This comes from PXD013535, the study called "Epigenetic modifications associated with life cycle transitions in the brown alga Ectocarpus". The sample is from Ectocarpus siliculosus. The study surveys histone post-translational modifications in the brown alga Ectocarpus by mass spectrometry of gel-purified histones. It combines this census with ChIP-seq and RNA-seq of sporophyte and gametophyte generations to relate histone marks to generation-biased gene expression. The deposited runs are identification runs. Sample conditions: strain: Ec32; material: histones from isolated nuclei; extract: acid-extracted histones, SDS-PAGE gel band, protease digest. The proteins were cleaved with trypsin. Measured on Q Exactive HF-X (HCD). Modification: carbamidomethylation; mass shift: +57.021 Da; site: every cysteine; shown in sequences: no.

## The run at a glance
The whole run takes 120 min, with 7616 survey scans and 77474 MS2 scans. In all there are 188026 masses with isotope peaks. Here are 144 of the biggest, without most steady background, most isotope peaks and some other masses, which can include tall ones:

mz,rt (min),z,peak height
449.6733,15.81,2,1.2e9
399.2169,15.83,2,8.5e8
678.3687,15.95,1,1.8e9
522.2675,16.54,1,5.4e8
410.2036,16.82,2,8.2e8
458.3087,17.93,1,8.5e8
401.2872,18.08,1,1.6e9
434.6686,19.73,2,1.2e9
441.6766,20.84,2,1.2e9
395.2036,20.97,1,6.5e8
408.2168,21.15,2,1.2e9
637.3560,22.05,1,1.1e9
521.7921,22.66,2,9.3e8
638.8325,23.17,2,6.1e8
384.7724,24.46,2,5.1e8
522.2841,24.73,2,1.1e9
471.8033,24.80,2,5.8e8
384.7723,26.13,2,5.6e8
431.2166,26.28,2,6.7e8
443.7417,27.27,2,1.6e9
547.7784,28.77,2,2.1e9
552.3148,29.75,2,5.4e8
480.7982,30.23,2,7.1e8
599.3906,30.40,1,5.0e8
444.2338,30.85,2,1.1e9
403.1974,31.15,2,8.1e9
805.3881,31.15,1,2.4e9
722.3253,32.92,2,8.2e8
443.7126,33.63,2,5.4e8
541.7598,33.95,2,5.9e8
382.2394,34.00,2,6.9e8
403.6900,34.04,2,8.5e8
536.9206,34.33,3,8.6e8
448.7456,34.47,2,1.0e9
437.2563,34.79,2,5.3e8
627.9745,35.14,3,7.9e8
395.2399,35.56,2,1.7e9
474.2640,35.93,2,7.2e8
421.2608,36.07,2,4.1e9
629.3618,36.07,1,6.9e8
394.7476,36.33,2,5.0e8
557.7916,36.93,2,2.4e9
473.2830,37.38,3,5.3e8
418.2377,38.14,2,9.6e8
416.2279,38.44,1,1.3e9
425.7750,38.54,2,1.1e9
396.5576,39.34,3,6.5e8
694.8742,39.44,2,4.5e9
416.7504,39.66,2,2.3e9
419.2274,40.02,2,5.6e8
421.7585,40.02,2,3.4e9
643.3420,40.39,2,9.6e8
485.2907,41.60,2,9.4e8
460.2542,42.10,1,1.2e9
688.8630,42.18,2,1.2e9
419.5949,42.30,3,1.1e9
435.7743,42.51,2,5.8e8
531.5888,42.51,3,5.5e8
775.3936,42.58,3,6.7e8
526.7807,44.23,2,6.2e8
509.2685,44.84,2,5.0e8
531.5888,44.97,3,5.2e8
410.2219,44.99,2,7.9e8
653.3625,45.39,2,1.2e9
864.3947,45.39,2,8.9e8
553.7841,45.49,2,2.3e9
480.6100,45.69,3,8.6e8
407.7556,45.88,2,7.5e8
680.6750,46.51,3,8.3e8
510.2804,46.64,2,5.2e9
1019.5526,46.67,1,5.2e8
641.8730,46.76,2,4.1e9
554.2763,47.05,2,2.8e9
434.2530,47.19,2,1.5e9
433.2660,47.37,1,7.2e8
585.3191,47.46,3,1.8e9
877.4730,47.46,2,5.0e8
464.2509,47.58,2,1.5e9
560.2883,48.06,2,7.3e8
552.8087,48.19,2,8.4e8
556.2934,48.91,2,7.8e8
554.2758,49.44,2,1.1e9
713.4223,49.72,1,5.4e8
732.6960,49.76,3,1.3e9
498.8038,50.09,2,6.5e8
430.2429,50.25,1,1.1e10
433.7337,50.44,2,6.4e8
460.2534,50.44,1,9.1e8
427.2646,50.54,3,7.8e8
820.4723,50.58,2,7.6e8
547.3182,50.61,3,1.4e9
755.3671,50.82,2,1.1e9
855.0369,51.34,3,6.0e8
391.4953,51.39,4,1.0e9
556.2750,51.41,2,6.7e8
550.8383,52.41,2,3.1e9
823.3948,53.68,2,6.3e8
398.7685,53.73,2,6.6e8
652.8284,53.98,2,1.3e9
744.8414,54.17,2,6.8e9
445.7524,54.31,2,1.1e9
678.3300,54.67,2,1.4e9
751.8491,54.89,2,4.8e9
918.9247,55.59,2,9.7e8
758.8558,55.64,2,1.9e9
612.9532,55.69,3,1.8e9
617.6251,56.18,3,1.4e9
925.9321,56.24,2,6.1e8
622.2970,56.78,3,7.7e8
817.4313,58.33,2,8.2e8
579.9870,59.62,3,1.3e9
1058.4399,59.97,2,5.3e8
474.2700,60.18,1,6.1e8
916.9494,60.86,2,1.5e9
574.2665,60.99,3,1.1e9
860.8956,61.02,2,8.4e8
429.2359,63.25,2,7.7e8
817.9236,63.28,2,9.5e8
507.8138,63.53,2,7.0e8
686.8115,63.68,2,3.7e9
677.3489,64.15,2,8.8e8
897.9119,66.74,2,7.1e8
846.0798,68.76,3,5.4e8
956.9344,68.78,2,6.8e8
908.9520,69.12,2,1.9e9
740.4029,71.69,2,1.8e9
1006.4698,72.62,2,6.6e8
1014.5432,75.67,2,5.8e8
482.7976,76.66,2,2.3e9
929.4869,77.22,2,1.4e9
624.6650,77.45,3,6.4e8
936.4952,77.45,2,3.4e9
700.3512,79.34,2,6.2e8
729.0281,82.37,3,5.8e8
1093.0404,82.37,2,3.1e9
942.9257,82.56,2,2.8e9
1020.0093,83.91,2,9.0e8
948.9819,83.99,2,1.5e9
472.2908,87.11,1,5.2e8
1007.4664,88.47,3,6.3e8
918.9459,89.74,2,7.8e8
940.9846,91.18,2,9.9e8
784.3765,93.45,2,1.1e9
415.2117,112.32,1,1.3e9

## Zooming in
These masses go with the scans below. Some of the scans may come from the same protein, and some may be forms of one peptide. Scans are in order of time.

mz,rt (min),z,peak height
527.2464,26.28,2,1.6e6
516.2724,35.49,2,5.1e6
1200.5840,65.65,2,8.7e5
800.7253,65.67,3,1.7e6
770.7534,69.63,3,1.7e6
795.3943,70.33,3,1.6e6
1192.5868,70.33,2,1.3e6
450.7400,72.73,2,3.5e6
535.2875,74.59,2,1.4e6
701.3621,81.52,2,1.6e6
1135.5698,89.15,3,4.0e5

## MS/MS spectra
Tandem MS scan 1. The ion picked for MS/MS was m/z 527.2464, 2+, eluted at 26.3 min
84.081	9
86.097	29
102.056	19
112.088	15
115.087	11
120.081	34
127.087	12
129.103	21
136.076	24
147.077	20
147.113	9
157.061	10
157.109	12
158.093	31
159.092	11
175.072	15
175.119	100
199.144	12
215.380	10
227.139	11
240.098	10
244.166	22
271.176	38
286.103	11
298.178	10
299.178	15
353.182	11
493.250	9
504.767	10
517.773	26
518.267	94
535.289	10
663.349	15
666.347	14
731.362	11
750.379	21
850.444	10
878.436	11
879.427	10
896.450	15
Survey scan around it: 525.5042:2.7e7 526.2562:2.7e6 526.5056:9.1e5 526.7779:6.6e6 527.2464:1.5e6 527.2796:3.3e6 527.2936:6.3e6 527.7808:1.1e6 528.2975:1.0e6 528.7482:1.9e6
Interpretation: SSESGAGSFPK
ID confidence: 99%
Protein: Similar to AHNAK nucleoprotein (Esi_0000_0320, D8LB94)
Peak assignments: 84.081 immonium K-NH3, 102.056 immonium E, 120.081 immonium F, 129.103 y1-H2O, 147.077 a2, 147.113 y1, 157.061 b2-H2O, 175.072 b2, 227.139 y2-NH3, 244.166 y2, 286.103 b3-H2O, 518.267 y5-NH3, 535.289 y5, 663.349 y7, 750.379 y8, 879.427 y9

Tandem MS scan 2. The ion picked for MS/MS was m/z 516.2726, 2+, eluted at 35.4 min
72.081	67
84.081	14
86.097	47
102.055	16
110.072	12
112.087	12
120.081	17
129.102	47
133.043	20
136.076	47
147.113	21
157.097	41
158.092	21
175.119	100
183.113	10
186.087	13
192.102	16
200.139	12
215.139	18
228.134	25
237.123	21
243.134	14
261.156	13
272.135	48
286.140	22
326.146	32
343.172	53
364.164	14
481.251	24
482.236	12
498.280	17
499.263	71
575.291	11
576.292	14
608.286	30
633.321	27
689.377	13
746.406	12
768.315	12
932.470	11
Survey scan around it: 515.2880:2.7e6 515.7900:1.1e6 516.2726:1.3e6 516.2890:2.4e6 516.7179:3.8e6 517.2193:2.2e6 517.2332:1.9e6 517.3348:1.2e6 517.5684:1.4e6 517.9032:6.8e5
Interpretation: VGELSADVGGK
ID confidence: 99%
Protein: Similar to AHNAK nucleoprotein (Esi_0000_0320, D8LB94)
Peak assignments: 72.081 immonium V, 84.081 immonium K-NH3, 86.097 immonium L/I, 102.055 immonium E, 129.102 a2, 147.113 y1, 157.097 b2, 261.156 y3, 286.140 b3, 633.321 y7, 746.406 y8, 932.470 y10

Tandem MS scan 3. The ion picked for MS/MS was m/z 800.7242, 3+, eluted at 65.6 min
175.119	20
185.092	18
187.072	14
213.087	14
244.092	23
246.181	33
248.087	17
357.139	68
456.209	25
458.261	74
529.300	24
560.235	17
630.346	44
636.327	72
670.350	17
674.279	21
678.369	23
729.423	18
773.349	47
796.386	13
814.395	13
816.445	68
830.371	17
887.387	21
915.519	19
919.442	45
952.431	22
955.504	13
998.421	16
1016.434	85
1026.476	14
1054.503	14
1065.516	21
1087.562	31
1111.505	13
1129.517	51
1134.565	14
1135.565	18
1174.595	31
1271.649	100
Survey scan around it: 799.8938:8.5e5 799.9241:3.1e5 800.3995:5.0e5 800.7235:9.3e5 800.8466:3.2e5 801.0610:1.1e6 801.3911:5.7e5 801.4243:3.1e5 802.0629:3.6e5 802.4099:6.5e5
Interpretation: M[Oxidation]PSVEGGVGGELPSGDVSVTAPDVK
ID confidence: 98%
Protein: Similar to AHNAK nucleoprotein (Esi_0000_0320, D8LB94)
Peak assignments: 185.092 internal PS, 187.072 internal EG, 213.087 internal PD, 244.092 internal EGG, 246.181 y2, 357.139 internal PSGD, 456.209 internal PSGDV, 458.261 y4, 529.300 y5, 560.235 b5, 630.346 y6, 636.327 y13++, 674.279 b7, 773.349 b8, 816.445 y8, 830.371 b9, 887.387 b10, 915.519 y9, 952.431 b11-CH4SO, 998.421 b11-H2O, 1016.434 b11, 1065.516 b12-CH4SO, 1087.562 y11, 1111.505 b12-H2O, 1129.517 b12, 1174.595 y12, 1271.649 y13

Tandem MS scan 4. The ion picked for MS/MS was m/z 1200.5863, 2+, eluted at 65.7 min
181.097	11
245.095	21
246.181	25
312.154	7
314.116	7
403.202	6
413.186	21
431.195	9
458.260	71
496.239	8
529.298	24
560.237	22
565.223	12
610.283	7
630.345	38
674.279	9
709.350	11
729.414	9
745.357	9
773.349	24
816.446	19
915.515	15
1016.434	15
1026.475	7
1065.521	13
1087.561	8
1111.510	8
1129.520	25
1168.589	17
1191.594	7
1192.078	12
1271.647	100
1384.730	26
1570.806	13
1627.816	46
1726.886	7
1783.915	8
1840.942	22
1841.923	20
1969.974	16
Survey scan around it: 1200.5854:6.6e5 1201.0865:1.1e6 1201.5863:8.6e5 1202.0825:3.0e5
The same neutral mass as scan 3, at another charge and at about the same time. The peaks in common include scan 3's y2, y4, y5, y6, y8, y9, y11 and y13.
Interpretation: M[Oxidation]PSVEGGVGGELPSGDVSVTAPDVK
ID confidence: 99%
Protein: Similar to AHNAK nucleoprotein (Esi_0000_0320, D8LB94)
Peak assignments: 181.097 b2-CH4SO, 245.095 b2, 246.181 y2, 312.154 internal PDV, 314.116 b3-H2O, 403.202 a4, 413.186 b4-H2O, 431.195 b4, 458.260 y4, 496.239 b5-CH4SO, 529.298 y5, 560.237 b5, 610.283 b7-CH4SO, 630.345 y6, 674.279 b7, 709.350 b8-CH4SO, 729.414 y7, 745.357 a8, 773.349 b8, 816.446 y8, 915.515 y9, 1016.434 b11, 1065.521 b12-CH4SO, 1087.561 y11, 1111.510 b12-H2O, 1129.520 b12, 1168.589 p-CH4SO++, 1192.078 p-NH3++, 1271.647 y13, 1384.730 y14, 1570.806 y16, 1627.816 y17, 1726.886 y18, 1783.915 y19, 1840.942 y20, 1969.974 y21

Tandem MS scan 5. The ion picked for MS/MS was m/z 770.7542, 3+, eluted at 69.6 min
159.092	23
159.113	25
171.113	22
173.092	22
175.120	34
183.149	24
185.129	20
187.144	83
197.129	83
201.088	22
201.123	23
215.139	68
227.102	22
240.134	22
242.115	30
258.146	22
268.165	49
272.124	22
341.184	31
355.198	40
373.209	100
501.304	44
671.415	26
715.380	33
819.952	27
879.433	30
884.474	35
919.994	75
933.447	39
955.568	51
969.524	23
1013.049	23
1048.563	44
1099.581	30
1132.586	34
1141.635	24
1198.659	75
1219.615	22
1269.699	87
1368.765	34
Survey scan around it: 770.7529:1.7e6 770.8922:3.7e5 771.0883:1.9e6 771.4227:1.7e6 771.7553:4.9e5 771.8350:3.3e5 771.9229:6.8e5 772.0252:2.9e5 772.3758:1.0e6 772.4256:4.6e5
Interpretation: ITASVAEAAQVAGWGVQGIKPEK
ID confidence: 99%
Protein: Similar to AHNAK nucleoprotein (Esi_0000_0320, D8LB94)
Peak assignments: 159.092 immonium W, 171.113 internal VA, 173.092 internal TA, 187.144 a2, 197.129 b2-H2O, 201.088 internal AE, 215.139 b2, 227.102 internal PE, 258.146 y2-H2O, 268.165 b3-H2O, 272.124 internal AEA, 355.198 b4-H2O, 373.209 b4, 501.304 y4, 671.415 y6, 819.952 y16++, 884.474 y17++, 919.994 y18++, 955.568 y9, 969.524 b20++, 1013.049 y20++, 1048.563 y21++, 1141.635 y10, 1198.659 y11, 1269.699 y12, 1368.765 y13

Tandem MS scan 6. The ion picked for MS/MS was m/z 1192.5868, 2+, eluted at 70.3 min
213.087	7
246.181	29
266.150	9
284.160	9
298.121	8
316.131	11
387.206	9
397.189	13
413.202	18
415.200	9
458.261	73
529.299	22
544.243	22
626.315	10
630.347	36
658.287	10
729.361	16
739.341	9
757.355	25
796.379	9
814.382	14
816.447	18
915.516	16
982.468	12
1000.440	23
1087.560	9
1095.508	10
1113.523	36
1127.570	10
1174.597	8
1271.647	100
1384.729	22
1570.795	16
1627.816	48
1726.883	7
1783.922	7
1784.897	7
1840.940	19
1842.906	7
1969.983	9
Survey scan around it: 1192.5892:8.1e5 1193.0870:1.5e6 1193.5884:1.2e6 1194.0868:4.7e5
Compared with scan 3, the neutral mass is about 15.99 Da lighter. Shared peaks include that scan's y4, y5, y6, y8, y9, y11, y12 and y13. Shifted by that mass: scan 3's b5 to 544.243, b7 to 658.287, b8 to 757.355, b9 to 814.382, b11 to 1000.440.
Interpretation: MPSVEGGVGGELPSGDVSVTAPDVK
ID confidence: 99%
Protein: Similar to AHNAK nucleoprotein (Esi_0000_0320, D8LB94)
Peak assignments: 213.087 internal PD, 246.181 y2, 266.150 internal PSV-H2O, 284.160 internal PSV, 298.121 b3-H2O, 316.131 b3, 387.206 a4, 397.189 b4-H2O, 413.202 internal PSVE, 415.200 b4, 458.261 y4, 529.299 y5, 544.243 b5, 630.347 y6, 658.287 b7, 729.361 a8, 739.341 b8-H2O, 757.355 b8, 814.382 b9, 816.447 y8, 915.516 y9, 1000.440 b11, 1087.560 y11, 1095.508 b12-H2O, 1113.523 b12, 1174.597 y12, 1271.647 y13, 1384.729 y14, 1570.795 y16, 1627.816 y17, 1726.883 y18, 1783.922 y19, 1840.940 y20, 1969.983 y21

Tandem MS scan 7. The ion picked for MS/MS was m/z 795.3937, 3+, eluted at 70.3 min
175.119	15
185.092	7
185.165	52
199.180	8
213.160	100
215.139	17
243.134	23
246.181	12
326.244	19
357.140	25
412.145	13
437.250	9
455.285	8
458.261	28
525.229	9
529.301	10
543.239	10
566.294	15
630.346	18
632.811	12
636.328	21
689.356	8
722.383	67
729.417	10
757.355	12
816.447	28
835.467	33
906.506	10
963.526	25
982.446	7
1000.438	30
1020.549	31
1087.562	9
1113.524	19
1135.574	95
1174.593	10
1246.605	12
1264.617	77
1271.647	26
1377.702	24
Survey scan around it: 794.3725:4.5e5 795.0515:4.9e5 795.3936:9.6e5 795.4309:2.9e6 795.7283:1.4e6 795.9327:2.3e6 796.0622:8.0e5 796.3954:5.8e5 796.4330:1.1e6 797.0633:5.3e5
The same neutral mass as scan 6, in a different charge state and at about the same time. Recurring here: scan 6's y2, y4, y5, y6, y8, y11, y12 and y13.
Interpretation: MPSVEGGVGGELPSGDVSVTAPDVK
ID confidence: 90%
Protein: Similar to AHNAK nucleoprotein (Esi_0000_0320, D8LB94)
Peak assignments: 246.181 y2, 357.140 internal PSGD, 458.261 y4, 529.301 y5, 543.239 internal PSGDVS, 630.346 y6, 636.328 y13++, 729.417 y7, 757.355 b8, 816.447 y8, 1000.438 b11, 1087.562 y11, 1113.524 b12, 1174.593 y12, 1271.647 y13

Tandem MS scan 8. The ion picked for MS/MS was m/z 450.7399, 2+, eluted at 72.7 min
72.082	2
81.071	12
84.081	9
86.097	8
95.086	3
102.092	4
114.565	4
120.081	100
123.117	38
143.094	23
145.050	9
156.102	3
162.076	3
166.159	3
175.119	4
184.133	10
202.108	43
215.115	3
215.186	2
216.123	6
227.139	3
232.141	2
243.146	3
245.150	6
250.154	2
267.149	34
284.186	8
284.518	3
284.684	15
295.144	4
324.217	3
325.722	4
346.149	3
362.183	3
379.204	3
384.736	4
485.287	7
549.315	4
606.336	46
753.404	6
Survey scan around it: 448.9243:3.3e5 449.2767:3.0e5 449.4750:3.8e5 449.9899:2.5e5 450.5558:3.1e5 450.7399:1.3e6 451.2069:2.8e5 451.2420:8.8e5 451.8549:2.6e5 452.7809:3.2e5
Interpretation: FFGGLFGR
ID confidence: 99%
Protein: Similar to AHNAK nucleoprotein (Esi_0000_0320, D8LB94)
Peak assignments: 86.097 immonium L/I, 120.081 immonium F, 175.119 y1, 215.115 y2-NH3, 232.141 y2, 267.149 a2, 295.144 b2, 362.183 y3-NH3, 549.315 y5, 606.336 y6, 753.404 y7

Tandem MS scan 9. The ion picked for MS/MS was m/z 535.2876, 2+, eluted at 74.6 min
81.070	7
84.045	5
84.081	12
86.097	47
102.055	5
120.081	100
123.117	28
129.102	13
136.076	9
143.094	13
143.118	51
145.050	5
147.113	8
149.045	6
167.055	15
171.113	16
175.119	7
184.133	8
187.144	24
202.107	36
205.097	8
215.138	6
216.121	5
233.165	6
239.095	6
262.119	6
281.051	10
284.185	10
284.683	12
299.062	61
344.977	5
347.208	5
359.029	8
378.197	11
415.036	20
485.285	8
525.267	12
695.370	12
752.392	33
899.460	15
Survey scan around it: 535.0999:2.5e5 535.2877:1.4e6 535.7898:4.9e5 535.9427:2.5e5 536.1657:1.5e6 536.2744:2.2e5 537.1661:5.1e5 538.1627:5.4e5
Interpretation: GLFGGLFGSSK
ID confidence: 99%
Protein: Similar to AHNAK nucleoprotein (Esi_0000_0320, D8LB94)
Peak assignments: 84.081 immonium K-NH3, 86.097 immonium L/I, 120.081 immonium F, 129.102 y1-H2O, 143.118 a2, 147.113 y1, 171.113 b2, 205.097 internal FG, 262.119 internal FGG, 378.197 y4, 525.267 y5, 695.370 y7, 752.392 y8, 899.460 y9

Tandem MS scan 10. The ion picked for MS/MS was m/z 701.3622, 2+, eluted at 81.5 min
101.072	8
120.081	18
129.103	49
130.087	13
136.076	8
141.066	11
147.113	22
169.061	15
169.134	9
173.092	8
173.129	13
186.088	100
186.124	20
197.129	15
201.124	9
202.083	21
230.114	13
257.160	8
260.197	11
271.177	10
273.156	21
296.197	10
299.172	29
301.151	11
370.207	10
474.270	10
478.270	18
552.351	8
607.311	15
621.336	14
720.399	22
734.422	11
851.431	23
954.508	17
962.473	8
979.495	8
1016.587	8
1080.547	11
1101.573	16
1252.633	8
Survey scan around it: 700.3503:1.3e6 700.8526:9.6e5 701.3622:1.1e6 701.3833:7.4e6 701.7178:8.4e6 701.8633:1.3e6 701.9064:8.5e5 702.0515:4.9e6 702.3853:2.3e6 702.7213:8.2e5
Interpretation: SGGVFGYLFGGGGVK
ID confidence: 99%
Protein: Similar to AHNAK nucleoprotein (Esi_0000_0320, D8LB94)
Peak assignments: 120.081 immonium F, 129.103 y1-H2O, 130.087 y1-NH3, 136.076 immonium Y, 147.113 y1, 202.083 b3, 273.156 a4, 301.151 b4, 474.270 y6, 621.336 y7, 734.422 y8, 954.508 y10, 1101.573 y11
Probable second peptide in the scan: ANIAGKPVVTATQMLESMIK (3+), giving 186.088 b2, 260.197 y2, 299.172 b3, 370.207 b4, 478.270 y4, 607.311 y5, 720.399 y6, 979.495 y8, 1080.547 y9, 1252.633 y11

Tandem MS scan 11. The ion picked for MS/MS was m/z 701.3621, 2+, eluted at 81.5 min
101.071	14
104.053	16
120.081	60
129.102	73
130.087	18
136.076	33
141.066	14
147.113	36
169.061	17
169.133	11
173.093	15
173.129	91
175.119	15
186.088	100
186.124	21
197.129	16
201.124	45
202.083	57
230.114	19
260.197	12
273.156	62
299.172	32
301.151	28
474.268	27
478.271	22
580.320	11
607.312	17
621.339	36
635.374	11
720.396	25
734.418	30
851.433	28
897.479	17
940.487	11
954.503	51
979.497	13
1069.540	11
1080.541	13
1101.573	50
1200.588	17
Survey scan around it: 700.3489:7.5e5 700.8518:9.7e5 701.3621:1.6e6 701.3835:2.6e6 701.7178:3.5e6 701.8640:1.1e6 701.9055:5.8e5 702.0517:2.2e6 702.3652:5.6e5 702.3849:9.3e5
The same precursor as scan 10 and at about the same time. Shared peaks include that scan's b3, b4, y1, y6, y7, y8, y10 and y11.
Interpretation: SGGVFGYLFGGGGVK
ID confidence: 99%
Protein: Similar to AHNAK nucleoprotein (Esi_0000_0320, D8LB94)
Peak assignments: 120.081 immonium F, 129.102 y1-H2O, 130.087 y1-NH3, 136.076 immonium Y, 147.113 y1, 202.083 b3, 273.156 a4, 301.151 b4, 474.268 y6, 621.339 y7, 734.418 y8, 897.479 y9, 954.503 y10, 1101.573 y11
Probable second peptide in the scan: ANIAGKPVVTATQMLESMIK (3+), giving 186.088 b2, 260.197 y2, 299.172 b3, 478.271 y4, 607.312 y5, 720.396 y6, 851.433 y7, 979.497 y8, 1080.541 y9

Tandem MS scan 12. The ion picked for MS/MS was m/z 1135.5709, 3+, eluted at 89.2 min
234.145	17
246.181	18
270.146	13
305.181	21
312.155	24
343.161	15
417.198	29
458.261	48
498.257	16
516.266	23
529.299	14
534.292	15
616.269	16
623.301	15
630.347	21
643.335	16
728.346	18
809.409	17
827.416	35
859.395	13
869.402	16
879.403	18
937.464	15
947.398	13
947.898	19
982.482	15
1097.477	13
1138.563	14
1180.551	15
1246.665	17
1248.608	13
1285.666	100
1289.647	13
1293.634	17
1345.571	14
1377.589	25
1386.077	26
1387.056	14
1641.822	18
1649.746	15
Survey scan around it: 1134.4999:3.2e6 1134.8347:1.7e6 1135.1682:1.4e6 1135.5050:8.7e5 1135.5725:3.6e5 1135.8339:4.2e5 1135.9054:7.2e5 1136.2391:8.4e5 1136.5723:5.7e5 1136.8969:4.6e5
Interpretation: TSVEVPDVPDVPSVEGGVGGELPSGDLSVTAPDVK
ID confidence: 90%
Protein: Similar to AHNAK nucleoprotein (Esi_0000_0320, D8LB94)
Peak assignments: 246.181 y2, 270.146 b3-H2O, 312.155 internal VPD, 343.161 internal VEGG, 417.198 b4, 458.261 y4, 498.257 b5-H2O, 516.266 b5, 529.299 y5, 623.301 internal PDVPDV, 630.347 y6, 643.335 y13++, 728.346 b7, 809.409 b8-H2O, 827.416 b8, 1138.563 b11, 1285.666 y13, 1289.647 y27++, 1641.822 y17

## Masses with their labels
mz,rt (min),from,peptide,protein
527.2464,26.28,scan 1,SSESGAGSFPK,Similar to AHNAK nucleoprotein (D8LB94)
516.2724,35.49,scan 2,VGELSADVGGK,Similar to AHNAK nucleoprotein (D8LB94)
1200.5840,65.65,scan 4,M[Oxidation]PSVEGGVGGELPSGDVSVTAPDVK,Similar to AHNAK nucleoprotein (D8LB94)
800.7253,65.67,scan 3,M[Oxidation]PSVEGGVGGELPSGDVSVTAPDVK,Similar to AHNAK nucleoprotein (D8LB94)
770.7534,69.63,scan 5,ITASVAEAAQVAGWGVQGIKPEK,Similar to AHNAK nucleoprotein (D8LB94)
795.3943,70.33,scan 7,MPSVEGGVGGELPSGDVSVTAPDVK,Similar to AHNAK nucleoprotein (D8LB94)
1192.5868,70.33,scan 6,MPSVEGGVGGELPSGDVSVTAPDVK,Similar to AHNAK nucleoprotein (D8LB94)
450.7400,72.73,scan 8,FFGGLFGR,Similar to AHNAK nucleoprotein (D8LB94)
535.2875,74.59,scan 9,GLFGGLFGSSK,Similar to AHNAK nucleoprotein (D8LB94)
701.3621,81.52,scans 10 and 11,SGGVFGYLFGGGGVK,Similar to AHNAK nucleoprotein (D8LB94)
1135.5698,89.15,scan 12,TSVEVPDVPDVPSVEGGVGGELPSGDLSVTAPDVK,Similar to AHNAK nucleoprotein (D8LB94)

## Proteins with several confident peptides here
- Scans 1, 2, 3, 4, 5, 6, 7, 8, 9, 10, 11 and 12: 8 peptides of Similar to AHNAK nucleoprotein (Esi_0000_0320, D8LB94). These scans cover residues 529-551, 637-644, 853-863, 1253-1277, 3706-3716, 4892-4926, 5366-5376 and 5584-5598 of its 5762 residues.